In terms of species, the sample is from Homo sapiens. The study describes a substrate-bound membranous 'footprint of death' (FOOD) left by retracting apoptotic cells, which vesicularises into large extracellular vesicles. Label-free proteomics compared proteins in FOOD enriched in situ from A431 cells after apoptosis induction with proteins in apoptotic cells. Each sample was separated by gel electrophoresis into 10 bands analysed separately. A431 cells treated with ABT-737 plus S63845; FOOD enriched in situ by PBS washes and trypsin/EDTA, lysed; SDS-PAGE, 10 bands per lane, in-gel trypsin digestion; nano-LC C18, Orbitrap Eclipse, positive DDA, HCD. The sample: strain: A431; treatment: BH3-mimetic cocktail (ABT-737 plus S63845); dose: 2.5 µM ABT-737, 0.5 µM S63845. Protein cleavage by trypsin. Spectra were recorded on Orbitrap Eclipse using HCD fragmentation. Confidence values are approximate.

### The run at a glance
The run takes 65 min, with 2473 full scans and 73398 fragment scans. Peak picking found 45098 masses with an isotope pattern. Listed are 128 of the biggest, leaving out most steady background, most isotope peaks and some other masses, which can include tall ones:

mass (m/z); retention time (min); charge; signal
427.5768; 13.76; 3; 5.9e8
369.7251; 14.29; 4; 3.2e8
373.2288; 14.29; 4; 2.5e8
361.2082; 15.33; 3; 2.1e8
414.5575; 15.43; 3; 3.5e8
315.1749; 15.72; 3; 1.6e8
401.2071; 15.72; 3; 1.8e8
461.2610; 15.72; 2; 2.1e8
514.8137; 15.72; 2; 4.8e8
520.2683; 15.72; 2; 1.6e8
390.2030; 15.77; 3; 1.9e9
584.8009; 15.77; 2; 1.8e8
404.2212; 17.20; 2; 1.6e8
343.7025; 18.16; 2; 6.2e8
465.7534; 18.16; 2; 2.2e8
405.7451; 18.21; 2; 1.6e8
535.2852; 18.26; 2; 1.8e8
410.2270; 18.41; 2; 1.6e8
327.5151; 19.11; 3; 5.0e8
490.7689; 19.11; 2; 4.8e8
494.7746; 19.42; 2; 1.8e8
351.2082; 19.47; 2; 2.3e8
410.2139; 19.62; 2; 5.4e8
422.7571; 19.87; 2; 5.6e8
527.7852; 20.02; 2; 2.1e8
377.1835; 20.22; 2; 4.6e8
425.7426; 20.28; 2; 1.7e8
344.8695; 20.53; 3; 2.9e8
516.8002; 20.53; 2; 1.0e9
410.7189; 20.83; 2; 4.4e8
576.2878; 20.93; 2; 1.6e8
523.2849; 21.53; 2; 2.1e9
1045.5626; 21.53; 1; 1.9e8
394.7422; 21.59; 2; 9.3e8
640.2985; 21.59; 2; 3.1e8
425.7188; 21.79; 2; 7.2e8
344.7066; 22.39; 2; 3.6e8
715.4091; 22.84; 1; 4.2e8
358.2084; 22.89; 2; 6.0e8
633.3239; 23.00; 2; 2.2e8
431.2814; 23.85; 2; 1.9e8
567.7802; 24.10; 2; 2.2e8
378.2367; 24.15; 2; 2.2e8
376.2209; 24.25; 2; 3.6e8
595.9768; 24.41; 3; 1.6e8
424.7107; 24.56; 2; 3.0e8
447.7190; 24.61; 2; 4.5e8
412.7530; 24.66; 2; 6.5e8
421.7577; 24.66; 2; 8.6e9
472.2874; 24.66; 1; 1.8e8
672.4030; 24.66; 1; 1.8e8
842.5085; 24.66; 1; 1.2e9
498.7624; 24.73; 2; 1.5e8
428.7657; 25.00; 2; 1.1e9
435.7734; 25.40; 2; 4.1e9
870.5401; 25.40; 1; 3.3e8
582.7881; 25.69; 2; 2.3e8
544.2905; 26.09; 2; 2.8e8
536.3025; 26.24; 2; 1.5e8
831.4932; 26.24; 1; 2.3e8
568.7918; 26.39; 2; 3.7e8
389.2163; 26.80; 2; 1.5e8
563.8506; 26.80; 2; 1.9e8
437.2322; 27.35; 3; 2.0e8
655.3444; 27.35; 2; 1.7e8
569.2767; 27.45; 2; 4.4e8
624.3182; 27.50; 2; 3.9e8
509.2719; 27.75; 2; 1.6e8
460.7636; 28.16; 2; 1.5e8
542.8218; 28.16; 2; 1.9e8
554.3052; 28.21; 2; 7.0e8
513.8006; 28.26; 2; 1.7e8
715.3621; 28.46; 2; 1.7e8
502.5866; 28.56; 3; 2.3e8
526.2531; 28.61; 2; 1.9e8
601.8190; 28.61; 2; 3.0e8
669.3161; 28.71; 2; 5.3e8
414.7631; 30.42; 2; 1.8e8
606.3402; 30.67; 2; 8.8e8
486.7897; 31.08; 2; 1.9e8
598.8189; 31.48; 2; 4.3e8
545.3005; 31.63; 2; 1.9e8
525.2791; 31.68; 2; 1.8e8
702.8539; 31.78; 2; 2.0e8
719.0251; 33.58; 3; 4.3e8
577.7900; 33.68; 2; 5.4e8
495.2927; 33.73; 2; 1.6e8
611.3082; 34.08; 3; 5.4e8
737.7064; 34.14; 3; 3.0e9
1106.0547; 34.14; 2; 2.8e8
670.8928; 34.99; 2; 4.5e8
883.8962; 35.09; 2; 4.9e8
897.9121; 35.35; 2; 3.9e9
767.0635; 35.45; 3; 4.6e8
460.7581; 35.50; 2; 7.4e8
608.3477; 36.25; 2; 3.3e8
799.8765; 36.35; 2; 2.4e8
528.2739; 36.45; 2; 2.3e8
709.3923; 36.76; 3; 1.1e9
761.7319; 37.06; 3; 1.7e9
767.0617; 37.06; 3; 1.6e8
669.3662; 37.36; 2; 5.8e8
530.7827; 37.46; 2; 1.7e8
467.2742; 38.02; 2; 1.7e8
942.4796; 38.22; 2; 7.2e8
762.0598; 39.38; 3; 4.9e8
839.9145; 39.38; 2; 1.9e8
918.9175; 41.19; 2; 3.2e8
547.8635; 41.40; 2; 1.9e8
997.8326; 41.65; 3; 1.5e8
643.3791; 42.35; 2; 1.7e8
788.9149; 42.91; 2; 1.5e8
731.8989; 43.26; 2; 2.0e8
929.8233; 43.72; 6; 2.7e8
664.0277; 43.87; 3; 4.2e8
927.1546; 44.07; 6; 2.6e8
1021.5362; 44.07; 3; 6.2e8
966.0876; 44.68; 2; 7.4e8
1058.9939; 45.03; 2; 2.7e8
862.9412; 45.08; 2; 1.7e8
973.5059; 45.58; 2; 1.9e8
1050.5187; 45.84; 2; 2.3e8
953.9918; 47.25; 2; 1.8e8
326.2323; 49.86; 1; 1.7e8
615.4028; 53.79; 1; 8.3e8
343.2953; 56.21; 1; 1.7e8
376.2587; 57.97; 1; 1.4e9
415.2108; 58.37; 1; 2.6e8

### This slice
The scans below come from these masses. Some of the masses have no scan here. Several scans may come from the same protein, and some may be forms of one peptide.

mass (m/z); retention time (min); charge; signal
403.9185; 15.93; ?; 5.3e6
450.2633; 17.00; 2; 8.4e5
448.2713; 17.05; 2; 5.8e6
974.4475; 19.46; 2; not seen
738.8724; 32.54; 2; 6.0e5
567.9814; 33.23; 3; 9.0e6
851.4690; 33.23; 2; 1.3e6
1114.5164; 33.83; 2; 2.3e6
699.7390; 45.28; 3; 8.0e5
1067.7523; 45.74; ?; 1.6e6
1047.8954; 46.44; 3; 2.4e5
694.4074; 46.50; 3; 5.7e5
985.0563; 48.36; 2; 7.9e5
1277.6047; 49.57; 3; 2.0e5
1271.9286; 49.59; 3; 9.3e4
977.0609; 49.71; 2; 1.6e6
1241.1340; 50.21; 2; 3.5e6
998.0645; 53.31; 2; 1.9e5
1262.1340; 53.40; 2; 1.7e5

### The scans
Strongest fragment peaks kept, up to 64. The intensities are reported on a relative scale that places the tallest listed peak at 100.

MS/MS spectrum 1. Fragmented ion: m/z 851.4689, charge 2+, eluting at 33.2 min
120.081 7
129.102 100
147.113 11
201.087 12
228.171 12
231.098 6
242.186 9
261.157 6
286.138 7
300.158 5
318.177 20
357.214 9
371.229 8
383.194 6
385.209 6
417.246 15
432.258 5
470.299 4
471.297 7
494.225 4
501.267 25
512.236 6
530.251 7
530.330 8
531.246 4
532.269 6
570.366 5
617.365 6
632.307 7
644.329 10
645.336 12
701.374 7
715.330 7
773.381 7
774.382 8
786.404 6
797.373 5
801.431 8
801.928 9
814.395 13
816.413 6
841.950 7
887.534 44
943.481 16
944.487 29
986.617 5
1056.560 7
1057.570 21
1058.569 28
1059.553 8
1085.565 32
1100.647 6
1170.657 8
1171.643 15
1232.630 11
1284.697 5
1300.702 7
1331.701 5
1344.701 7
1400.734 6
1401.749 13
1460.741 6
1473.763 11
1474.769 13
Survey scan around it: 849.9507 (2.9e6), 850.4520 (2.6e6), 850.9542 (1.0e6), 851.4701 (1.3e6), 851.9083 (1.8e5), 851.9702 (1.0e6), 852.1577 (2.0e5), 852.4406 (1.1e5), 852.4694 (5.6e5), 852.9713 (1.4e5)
Sequences that fit:
1. LKEVFPTAALMPGAEK, probability 98%
Marked peaks:
imm. F: 120.081
y1-H2O: 129.102
y1: 147.113
b2: 242.186
b3: 371.229
b4: 470.299
y5: 501.267
b5: 617.365
y6: 632.307
y15-NH3++: 786.404
y11: 1085.565
y12: 1232.630
y13: 1331.701
y14: 1460.741
Probable co-eluting peptide: VKEDENVPFLLVGNK (2+), giving b2 228.171, y2 261.157, y3 318.177, b3 357.214, y4 417.246, y5 530.330, b6 715.330, b7 814.395, y8 887.534, y10 1100.647, y13 1473.763

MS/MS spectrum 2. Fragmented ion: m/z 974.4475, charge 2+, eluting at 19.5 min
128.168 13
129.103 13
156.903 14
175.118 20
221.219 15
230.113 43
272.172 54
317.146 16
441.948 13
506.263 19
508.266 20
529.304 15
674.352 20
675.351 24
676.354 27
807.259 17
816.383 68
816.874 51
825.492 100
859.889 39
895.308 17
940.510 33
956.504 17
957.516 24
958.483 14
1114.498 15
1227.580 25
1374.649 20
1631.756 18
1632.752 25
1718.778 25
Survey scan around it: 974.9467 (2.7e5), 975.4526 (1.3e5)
Sequences that fit:
1. TQSPC(+57.02)FGDDDPAKKEPR, probability 99%
Marked peaks:
y1: 175.118
b2: 230.113
y2: 272.172
b3: 317.146
y4: 529.304
y14++: 816.383
y7: 825.492
y15++: 859.889
y8: 940.510
y11: 1227.580
y12: 1374.649
y14: 1631.756
y14 isotope: 1632.752
y15: 1718.778

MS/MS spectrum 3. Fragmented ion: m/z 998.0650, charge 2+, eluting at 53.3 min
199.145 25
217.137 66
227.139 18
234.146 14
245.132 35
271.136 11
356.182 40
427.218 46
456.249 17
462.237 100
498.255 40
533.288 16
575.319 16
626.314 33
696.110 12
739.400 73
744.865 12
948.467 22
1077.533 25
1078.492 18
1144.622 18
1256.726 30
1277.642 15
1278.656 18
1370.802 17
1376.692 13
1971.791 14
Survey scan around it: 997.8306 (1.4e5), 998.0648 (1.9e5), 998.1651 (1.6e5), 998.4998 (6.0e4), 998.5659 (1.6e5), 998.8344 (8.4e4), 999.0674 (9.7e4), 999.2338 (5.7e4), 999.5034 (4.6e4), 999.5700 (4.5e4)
Sequences that fit:
1. (+42.01)-ALEAAQIIIDVLQLPMSK, probability 90%
Marked peaks:
a2: 199.145
b2: 227.139
y2: 234.146
b3: 356.182
b4: 427.218
y4: 462.237
b5: 498.255
y5: 575.319
b6: 626.314
b7: 739.400
y11: 1256.726

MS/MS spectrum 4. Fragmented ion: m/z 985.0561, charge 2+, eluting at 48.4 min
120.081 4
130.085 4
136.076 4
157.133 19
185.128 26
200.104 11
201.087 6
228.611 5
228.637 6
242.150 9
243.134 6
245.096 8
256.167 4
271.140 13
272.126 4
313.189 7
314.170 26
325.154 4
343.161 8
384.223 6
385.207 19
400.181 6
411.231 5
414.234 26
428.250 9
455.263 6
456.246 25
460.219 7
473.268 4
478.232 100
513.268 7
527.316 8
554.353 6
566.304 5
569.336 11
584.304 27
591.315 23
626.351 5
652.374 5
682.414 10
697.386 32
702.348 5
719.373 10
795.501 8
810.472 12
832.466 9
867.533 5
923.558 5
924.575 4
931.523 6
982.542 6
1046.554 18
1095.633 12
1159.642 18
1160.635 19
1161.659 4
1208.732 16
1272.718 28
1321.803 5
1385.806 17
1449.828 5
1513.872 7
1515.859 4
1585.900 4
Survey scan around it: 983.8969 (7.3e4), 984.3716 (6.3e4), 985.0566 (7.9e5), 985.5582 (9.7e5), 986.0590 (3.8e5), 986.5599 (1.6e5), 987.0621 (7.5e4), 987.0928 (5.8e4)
Sequences that fit:
1. ALEAAQIIIDVLQLPM(+15.99)SK, probability 99%
Marked peaks:
y1-NH3: 130.085
a2: 157.133
b2: 185.128
int(AQ): 200.104
int(EA): 201.087
int(QI): 242.150
int(LE): 243.134
int(PM(+15.99)): 245.096
int(AAQ): 271.140
int(EAA): 272.126
int(AQI): 313.189
b3: 314.170
int(AAQI): 384.223
b4: 385.207
int(EAAQ): 400.181
y4-CH4SO: 414.234
a5: 428.250
b5: 456.246
y4-H2O: 460.219
y4: 478.232
y5-CH4SO: 527.316
b6: 584.304
y5: 591.315
b7: 697.386
y6-NH3: 702.348
y6: 719.373
b8: 810.472
y7: 832.466
y8-CH4SO: 867.533
b9: 923.558
y8: 931.523
y9: 1046.554
y10-CH4SO: 1095.633
y10: 1159.642
y11: 1272.718
y12-CH4SO: 1321.803
y12: 1385.806
y13: 1513.872

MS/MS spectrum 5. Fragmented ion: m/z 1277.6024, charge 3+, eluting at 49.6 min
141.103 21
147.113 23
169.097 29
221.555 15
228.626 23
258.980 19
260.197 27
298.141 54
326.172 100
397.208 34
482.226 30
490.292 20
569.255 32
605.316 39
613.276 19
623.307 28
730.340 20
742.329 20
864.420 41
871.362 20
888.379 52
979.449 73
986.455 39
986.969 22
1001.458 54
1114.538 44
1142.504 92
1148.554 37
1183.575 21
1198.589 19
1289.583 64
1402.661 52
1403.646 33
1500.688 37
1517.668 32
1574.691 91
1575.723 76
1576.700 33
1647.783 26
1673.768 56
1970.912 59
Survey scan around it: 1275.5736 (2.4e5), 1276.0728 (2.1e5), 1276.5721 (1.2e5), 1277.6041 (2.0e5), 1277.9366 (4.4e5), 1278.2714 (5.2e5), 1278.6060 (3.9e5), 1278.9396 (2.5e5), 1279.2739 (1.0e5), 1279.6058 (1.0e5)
Sequences that fit:
1. QGLEAMEEILTSSEP(+15.99)LDPAEVGDLFYDC(+57.02)VDTEIK isolated at M+1, probability 85%
Marked peaks:
int(PA-CO): 141.103
y1: 147.113
int(PA): 169.097
y2: 260.197
int(PAE): 298.141
int(LDP): 326.172
int(LDPA): 397.208
b5-NH3: 482.226
y4: 490.292
int(PAEVGD): 569.255
y5: 605.316
b6-NH3: 613.276
y7: 864.420
b8-NH3: 871.362
b8: 888.379
y8: 979.449
b9: 1001.458
b10: 1114.538
y9: 1142.504
b11-NH3: 1198.589
y10: 1289.583
y11: 1402.661
b14-H2O: 1500.688
y12: 1517.668
y13: 1574.691
y14: 1673.768
y17: 1970.912

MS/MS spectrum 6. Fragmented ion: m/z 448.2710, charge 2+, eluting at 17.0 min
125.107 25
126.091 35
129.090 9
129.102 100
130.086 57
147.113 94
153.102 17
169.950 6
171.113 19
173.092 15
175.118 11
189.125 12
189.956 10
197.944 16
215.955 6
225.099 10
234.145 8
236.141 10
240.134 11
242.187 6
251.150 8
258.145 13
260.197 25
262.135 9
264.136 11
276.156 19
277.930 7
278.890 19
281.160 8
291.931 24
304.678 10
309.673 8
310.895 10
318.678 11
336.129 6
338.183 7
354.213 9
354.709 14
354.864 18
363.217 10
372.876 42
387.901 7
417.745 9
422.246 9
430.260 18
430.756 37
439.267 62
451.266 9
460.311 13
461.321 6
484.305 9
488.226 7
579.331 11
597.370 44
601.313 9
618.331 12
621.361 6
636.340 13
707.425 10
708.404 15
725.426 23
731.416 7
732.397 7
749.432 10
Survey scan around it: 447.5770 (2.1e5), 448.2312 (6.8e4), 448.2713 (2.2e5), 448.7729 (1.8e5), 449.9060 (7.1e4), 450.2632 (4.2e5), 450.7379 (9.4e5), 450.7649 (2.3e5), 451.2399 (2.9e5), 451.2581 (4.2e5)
Sequences that fit:
1. (+42.01)-KQHSLLK, probability 90%
Marked peaks:
y1-H2O: 129.102
y1-NH3: 130.086
y1: 147.113
b1: 171.113
int(HS): 225.099
y2-H2O: 242.187
y2: 260.197
b4++: 262.135
b2-H2O: 281.160
b5-H2O++: 309.673
b5++: 318.678
int(HSL): 338.183
y6-H2O++: 354.213
y6-NH3++: 354.709
y6++: 363.217
precursor-H2O++: 439.267
int(HSLL): 451.266
y4: 460.311
y5: 597.370
b5-H2O: 618.331
b5: 636.340
y6-H2O: 707.425
y6-NH3: 708.404
y6: 725.426
b6-H2O: 731.416
b6-NH3: 732.397
b6: 749.432

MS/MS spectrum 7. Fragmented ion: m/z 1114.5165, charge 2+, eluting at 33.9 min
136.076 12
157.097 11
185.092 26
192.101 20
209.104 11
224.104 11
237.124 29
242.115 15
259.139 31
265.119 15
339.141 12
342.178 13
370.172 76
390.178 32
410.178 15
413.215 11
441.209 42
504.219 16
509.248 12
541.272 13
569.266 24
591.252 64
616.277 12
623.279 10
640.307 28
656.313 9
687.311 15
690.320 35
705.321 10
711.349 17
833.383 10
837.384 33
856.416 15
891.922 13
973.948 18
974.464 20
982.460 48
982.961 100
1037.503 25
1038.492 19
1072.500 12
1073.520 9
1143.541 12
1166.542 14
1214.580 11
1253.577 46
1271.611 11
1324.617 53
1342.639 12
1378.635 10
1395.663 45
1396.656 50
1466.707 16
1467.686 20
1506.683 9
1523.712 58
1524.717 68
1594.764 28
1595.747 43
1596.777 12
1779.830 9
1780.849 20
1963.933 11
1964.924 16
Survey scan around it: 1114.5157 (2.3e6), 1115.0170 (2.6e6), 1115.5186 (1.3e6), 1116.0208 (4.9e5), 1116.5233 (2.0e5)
Sequences that fit:
1. YTPSGQAGAAASESLFVSNHAY, probability 99%
Marked peaks:
imm. Y: 136.076
int(PS-CO): 157.097
int(PS): 185.092
int(HA): 209.104
int(PSG-H2O): 224.104
a2: 237.124
int(PSG): 242.115
b2: 265.119
int(SNH): 339.141
int(PSGQ): 370.172
y3: 390.178
int(SNHA): 410.178
int(PSGQA): 441.209
y4: 504.219
y5: 591.252
b6-H2O: 616.277
b7-H2O: 687.311
y6: 690.320
b7: 705.321
b9: 833.383
y7: 837.384
y20-NH3++: 973.948
y20++: 982.460
y20++ isotope: 982.961
y9: 1037.503
y10: 1166.542
y11: 1253.577
y12: 1324.617
y13-NH3: 1378.635
y13: 1395.663
y13 isotope: 1396.656
y14: 1466.707
y15-NH3: 1506.683
y15: 1523.712
y15 isotope: 1524.717
y16: 1594.764
y18: 1779.830
y20: 1963.933
y20 isotope: 1964.924

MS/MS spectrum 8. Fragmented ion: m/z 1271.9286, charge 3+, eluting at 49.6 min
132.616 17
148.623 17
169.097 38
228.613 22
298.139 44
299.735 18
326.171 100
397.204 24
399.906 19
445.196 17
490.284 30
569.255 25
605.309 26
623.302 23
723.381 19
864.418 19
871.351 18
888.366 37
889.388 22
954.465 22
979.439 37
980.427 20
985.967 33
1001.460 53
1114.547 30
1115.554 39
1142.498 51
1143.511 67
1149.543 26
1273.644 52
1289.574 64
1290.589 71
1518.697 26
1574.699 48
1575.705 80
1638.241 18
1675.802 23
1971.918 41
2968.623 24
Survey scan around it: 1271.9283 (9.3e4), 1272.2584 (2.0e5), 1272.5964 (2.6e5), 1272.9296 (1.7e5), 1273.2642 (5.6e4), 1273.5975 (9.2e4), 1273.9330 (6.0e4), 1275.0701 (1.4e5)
Sequences that fit:
1. QGLEAMEEILTSSEPLDPAEVGDLFYDC(+57.02)VDTEIK, probability 90%
Marked peaks:
int(PAE): 298.139
int(PLD): 326.171
int(VDTE): 445.196
y4: 490.284
int(PAEVGD): 569.255
y5: 605.309
int(PLDPAE): 623.302
y7: 864.418
b8-NH3: 871.351
b8: 888.366
y8: 979.439
y17++: 985.967
b9: 1001.460
b10: 1114.547
b10 isotope: 1115.554
y9: 1142.498
y9 isotope: 1143.511
y10: 1289.574
b14: 1518.697
y13: 1574.699
y13 isotope: 1575.705

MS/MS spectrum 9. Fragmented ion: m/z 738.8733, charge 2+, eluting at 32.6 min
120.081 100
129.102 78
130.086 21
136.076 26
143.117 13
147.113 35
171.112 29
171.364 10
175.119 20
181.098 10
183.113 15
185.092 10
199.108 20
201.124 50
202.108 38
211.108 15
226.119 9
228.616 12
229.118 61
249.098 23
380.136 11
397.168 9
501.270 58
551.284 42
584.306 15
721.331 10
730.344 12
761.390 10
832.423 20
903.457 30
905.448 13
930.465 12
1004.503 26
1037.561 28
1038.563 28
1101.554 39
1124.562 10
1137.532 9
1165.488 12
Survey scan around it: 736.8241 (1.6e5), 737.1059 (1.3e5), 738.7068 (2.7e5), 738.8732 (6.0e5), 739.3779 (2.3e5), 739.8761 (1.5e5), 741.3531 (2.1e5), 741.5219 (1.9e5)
Sequences that fit:
1. EVFPTAALM(+15.99)PGAEK, probability 99%
Marked peaks:
imm. F: 120.081
y1-H2O: 129.102
y1-NH3: 130.086
y1: 147.113
int(PT-CO): 171.112
int(PT-H2O): 181.098
int(PT): 199.108
a2: 201.124
b2-H2O: 211.108
int(PGA): 226.119
b2: 229.118
y5: 501.270
y11++: 551.284
y6-CH4SO: 584.306
y7: 761.390
y8: 832.423
y9: 903.457
y10: 1004.503
y11-CH4SO: 1037.561
y11-CH4SO isotope: 1038.563
y11: 1101.554

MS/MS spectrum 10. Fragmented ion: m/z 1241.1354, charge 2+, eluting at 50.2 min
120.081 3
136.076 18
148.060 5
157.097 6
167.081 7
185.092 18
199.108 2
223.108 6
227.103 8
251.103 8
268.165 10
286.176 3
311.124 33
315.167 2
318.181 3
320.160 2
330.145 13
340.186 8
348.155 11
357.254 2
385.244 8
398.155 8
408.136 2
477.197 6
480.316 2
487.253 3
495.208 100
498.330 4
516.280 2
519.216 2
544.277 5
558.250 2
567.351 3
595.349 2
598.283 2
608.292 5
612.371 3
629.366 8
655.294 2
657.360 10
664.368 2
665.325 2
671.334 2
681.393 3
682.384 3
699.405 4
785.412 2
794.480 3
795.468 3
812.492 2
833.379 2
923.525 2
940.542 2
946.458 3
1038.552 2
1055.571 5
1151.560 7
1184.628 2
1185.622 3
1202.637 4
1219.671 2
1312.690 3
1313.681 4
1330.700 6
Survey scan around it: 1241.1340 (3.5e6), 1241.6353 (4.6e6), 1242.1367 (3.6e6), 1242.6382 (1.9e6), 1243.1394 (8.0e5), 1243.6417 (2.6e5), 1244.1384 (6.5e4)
Sequences that fit:
1. ATLVLNSLQDFQPELFGLPSYE, probability 99%
Marked peaks:
imm. F: 120.081
imm. Y: 136.076
y1: 148.060
int(PS-CO): 157.097
int(PS-H2O): 167.081
int(PS): 185.092
int(PE-CO): 199.108
int(SY-CO): 223.108
int(PE): 227.103
int(SY): 251.103
b3-H2O: 268.165
b3: 286.176
y2: 311.124
int(LNS): 315.167
int(LFG): 318.181
int(PSY-H2O): 330.145
int(PEL): 340.186
int(PSY): 348.155
b4: 385.244
y3: 398.155
y4-H2O: 477.197
b5-H2O: 480.316
int(PELF): 487.253
y4: 495.208
b5: 498.330
int(QDFQ): 519.216
int(PELFG): 544.277
b6-NH3: 595.349
y5: 608.292
b6: 612.371
int(PELFGL): 657.360
b7-H2O: 681.393
b7: 699.405
b8-H2O: 794.480
b8-NH3: 795.468
b8: 812.492
b9-NH3: 923.525
b9: 940.542
b10-NH3: 1038.552
b10: 1055.571
y10: 1151.560
b11-H2O: 1184.628
b11-NH3: 1185.622
b11: 1202.637
b12-H2O: 1312.690
b12-NH3: 1313.681
b12: 1330.700

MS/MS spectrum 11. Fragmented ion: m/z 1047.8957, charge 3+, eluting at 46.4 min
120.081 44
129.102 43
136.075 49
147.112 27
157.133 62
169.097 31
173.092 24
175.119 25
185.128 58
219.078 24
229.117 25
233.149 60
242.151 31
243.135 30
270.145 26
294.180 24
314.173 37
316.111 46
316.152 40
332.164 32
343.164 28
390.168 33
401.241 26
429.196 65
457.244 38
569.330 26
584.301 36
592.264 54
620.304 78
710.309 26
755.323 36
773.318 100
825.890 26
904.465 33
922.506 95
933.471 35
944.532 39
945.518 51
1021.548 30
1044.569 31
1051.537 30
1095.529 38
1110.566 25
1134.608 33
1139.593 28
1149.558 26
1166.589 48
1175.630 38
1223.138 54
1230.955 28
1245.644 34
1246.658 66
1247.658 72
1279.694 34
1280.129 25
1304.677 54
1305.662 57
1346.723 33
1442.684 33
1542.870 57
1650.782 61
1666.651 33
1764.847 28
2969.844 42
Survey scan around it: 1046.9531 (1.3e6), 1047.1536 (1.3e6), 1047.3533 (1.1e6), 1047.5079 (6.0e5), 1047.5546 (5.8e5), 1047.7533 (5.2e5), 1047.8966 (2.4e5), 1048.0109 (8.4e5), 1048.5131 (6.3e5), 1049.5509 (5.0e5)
Compared with scan 4, the neutral mass is about 1172.57 Da heavier. Recurring here: that scan's b2, b3 and b6. Moved by the same mass: that scan's y4 to 1650.782 (y14 here).
Sequences that fit:
1. ALEAAQIIIDVLQLPM(+15.99)SKEELVEESQTK, probability 90%
Marked peaks:
y1-H2O: 129.102
y1: 147.112
a2: 157.133
b2: 185.128
b3: 314.173
b6: 584.301
y14++: 825.890
y8: 933.471
b10-NH3: 1021.548
y20++: 1166.589
y21++: 1223.138
y22++: 1279.694
y14: 1650.782

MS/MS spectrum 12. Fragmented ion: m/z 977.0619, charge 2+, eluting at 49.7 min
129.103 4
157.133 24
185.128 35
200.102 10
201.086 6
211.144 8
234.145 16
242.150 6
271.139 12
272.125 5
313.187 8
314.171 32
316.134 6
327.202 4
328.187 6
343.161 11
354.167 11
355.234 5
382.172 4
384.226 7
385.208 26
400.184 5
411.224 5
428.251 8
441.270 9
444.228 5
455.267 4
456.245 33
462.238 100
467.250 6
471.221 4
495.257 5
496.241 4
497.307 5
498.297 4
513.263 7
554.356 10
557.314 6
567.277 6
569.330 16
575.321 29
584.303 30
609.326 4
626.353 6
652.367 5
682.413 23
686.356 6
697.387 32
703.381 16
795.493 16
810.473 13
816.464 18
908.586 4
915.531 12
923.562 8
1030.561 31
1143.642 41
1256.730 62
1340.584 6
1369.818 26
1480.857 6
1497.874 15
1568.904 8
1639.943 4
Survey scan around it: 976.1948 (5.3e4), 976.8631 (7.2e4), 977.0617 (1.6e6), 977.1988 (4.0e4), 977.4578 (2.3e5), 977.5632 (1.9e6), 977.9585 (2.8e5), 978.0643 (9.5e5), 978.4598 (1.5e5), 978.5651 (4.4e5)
Against scan 4, the neutral mass is about 15.99 Da lighter. Shared peaks include scan 4's b2, b3, b4, b5, b6, b7, b8 and b9. Shifted by that mass: scan 4's y4 to 462.238, y5 to 575.321, y6 to 703.381, y7 to 816.464, y8 to 915.531.
Sequences that fit:
1. ALEAAQIIIDVLQLPMSK, probability 99%
Marked peaks:
y1-H2O: 129.103
a2: 157.133
b2: 185.128
int(AQ): 200.102
int(EA): 201.086
int(LP): 211.144
y2: 234.145
int(QI): 242.150
int(AAQ): 271.139
int(EAA): 272.125
int(AQI): 313.187
b3: 314.171
int(PMS): 316.134
int(IDV): 328.187
int(QII): 355.234
int(AAQI): 384.226
b4: 385.208
int(EAAQ): 400.184
a5: 428.251
int(IIDV): 441.270
y4-H2O: 444.228
b5: 456.245
y4: 462.238
y5-H2O: 557.314
b6-NH3: 567.277
y5: 575.321
b6: 584.303
y6-NH3: 686.356
b7: 697.387
y6: 703.381
b8: 810.473
y7: 816.464
y8: 915.531
b9: 923.562
y9: 1030.561
y10: 1143.642
y11: 1256.730
y12: 1369.818
y13: 1497.874
y14: 1568.904
y15: 1639.943

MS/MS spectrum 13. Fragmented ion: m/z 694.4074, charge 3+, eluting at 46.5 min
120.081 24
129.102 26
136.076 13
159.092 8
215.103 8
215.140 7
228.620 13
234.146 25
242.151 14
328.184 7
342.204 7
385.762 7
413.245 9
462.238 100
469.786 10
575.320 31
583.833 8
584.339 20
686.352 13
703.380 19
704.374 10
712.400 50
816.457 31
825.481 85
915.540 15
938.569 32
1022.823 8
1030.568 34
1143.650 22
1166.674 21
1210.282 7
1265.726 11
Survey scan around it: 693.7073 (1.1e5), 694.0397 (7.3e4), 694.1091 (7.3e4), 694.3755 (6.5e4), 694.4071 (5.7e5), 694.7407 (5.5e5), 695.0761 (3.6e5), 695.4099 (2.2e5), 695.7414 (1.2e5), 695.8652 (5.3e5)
Relative to scan 12, this peptide measures about 128.09 Da heavier. Recurring here: that scan's y2, y4, y5, y6, y7, y8, y9 and y10. Moved by the same mass: scan 12's b5 to 584.339 (b6 here), b6 to 712.400 (b7 here), b7 to 825.481 (b8 here), b8 to 938.569 (b9 here).
Sequences that fit:
1. KALEAAQIIIDVLQLPMSK, probability 99%
Marked peaks:
y1-H2O: 129.102
int(DV): 215.103
y2: 234.146
int(QI): 242.151
int(IDV): 328.184
int(IID): 342.204
b8++: 413.245
y4: 462.238
b9++: 469.786
y5: 575.320
b11++: 583.833
b6: 584.339
y6-NH3: 686.352
y6: 703.380
b7: 712.400
y7: 816.457
b8: 825.481
y8: 915.540
b9: 938.569
y9: 1030.568
y10: 1143.650
b11: 1166.674
b12: 1265.726

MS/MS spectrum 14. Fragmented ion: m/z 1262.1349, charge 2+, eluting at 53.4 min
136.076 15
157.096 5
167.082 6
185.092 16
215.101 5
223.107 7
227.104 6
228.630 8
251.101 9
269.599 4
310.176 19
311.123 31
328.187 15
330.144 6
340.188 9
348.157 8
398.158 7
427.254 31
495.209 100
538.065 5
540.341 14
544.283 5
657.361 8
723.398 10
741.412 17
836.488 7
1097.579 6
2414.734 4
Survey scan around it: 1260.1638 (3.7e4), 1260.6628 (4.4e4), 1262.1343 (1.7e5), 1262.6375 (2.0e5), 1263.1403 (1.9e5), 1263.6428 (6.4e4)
Sequences that fit:
1. (+42.01)-ATLVLNSLQDFQPELFGLPSYE, probability 40%
Marked peaks:
imm. Y: 136.076
int(PS-CO): 157.096
int(PS-H2O): 167.082
int(PS): 185.092
b2: 215.101
int(SY-CO): 223.107
int(PE): 227.104
int(SY): 251.101
b3-H2O: 310.176
y2: 311.123
b3: 328.187
int(PSY-H2O): 330.144
int(PEL): 340.188
int(PSY): 348.157
y3: 398.158
b4: 427.254
y4: 495.209
b5: 540.341
int(PELFGL): 657.361
b7-H2O: 723.398
b7: 741.412
b8-H2O: 836.488
b10: 1097.579

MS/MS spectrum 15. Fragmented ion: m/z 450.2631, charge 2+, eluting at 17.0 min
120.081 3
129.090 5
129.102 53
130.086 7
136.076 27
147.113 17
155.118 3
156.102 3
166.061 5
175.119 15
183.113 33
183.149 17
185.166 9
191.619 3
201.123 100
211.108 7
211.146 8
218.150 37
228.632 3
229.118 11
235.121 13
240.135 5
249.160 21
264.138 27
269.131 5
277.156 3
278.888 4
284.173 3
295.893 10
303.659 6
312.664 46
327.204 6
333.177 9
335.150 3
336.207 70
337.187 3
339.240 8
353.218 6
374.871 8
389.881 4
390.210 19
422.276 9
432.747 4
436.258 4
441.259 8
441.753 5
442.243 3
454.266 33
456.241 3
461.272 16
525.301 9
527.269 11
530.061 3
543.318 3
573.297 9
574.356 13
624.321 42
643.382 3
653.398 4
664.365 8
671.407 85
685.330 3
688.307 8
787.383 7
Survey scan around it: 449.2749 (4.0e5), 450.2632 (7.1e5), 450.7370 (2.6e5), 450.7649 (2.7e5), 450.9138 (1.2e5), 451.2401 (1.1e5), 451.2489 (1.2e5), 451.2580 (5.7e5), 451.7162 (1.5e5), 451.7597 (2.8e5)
Sequences that fit:
1. EVPLKDAK, probability 99%
Marked peaks:
y1-H2O: 129.102
y1-NH3: 130.086
y1: 147.113
int(PL-CO): 183.149
a2: 201.123
b2-H2O: 211.108
int(PL): 211.146
y2: 218.150
b2: 229.118
y6-H2O++: 327.204
y3: 333.177
y6++: 336.207
int(PLK): 339.240
precursor-H2O++: 441.259
precursor-NH3++: 441.753
int(PLKD): 454.266
y4: 461.272
int(PLKDA): 525.301
y5: 574.356
y6-H2O: 653.398
b6-H2O: 664.365
y6: 671.407

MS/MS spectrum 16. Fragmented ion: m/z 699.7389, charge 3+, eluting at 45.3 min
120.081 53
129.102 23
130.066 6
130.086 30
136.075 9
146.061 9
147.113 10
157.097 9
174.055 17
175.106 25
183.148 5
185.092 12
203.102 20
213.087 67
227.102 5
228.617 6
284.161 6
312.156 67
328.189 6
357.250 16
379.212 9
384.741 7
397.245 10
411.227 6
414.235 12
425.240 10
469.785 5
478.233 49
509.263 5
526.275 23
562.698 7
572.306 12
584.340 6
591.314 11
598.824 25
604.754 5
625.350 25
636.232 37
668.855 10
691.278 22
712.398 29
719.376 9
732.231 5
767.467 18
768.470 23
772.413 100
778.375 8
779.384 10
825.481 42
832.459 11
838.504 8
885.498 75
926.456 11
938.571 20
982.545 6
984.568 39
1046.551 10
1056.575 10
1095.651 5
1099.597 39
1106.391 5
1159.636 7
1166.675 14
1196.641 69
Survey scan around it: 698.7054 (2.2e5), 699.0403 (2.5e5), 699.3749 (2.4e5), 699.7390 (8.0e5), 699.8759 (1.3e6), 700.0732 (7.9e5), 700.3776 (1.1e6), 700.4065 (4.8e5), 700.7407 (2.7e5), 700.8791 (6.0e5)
Compared with scan 13, the neutral mass is about 15.99 Da heavier. Recurring here: that scan's b6, b7, b8, b9, b9++ and b11. Shifted by that mass: scan 13's y4 to 478.233, y5 to 591.314, y6 to 719.376, y7 to 832.459, y9 to 1046.551.
Sequences that fit:
1. KALEAAQIIIDVLQLPM(+15.99)SK, probability 99%
Marked peaks:
y1-H2O: 129.102
y1-NH3: 130.086
y1: 147.113
b6-NH3++: 284.161
int(IDV): 328.189
y4-CH4SO: 414.235
b4-NH3: 425.240
b9++: 469.785
y4: 478.233
b6: 584.340
y5: 591.314
b7: 712.398
y6: 719.376
b8: 825.481
y7: 832.459
b9: 938.571
y9: 1046.551
y10: 1159.636
b11: 1166.675
Probable co-eluting peptide: TTPDVIFVFGFR (2+), giving b2 203.102, y4 526.275, y6 772.413, y7 885.498, y8 984.568, y9 1099.597, y10 1196.641

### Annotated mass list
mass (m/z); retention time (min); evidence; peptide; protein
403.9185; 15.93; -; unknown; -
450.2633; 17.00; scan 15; EVPLKDAK; RAB31
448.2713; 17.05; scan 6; (+42.01)-KQHSLLK; RPS15
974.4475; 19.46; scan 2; TQSPC(+57.02)FGDDDPAKKEPR; SCRN1
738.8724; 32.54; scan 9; EVFPTAALM(+15.99)PGAEK; PUDP
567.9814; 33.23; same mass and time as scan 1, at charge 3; LKEVFPTAALMPGAEK; PUDP
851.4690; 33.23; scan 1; LKEVFPTAALMPGAEK; PUDP
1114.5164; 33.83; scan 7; YTPSGQAGAAASESLFVSNHAY; ALDOA
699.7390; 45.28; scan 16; KALEAAQIIIDVLQLPM(+15.99)SK; PUDP
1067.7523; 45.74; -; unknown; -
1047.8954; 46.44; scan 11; ALEAAQIIIDVLQLPM(+15.99)SKEELVEESQTK; PUDP
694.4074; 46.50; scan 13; KALEAAQIIIDVLQLPMSK; PUDP
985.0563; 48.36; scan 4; ALEAAQIIIDVLQLPM(+15.99)SK; PUDP
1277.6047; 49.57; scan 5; QGLEAMEEILTSSEP(+15.99)LDPAEVGDLFYDC(+57.02)VDTEIK isolated at M+1; SCRN1
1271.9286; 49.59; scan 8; QGLEAMEEILTSSEPLDPAEVGDLFYDC(+57.02)VDTEIK; SCRN1
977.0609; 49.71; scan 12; ALEAAQIIIDVLQLPMSK; PUDP
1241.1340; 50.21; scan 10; ATLVLNSLQDFQPELFGLPSYE; PUDP
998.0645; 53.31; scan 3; (+42.01)-ALEAAQIIIDVLQLPMSK; PUDP
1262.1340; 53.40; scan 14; (+42.01)-ATLVLNSLQDFQPELFGLPSYE (only a guess); PUDP, if the peptide is right

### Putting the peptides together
- Scans 1, 3, 4, 9, 10, 11, 12, 13 and 16: 6 peptides of Pseudouridine-5'-phosphatase (PUDP, Q08623). These scans cover residues 53-97 and 207-228 of its 228 residues. Scan 14 may belong here too.
- Scans 2, 5 and 8: 2 peptides of Secernin-1 (SCRN1, Q12765). These scans cover residues 320-336 and 378-411 of its 414 residues.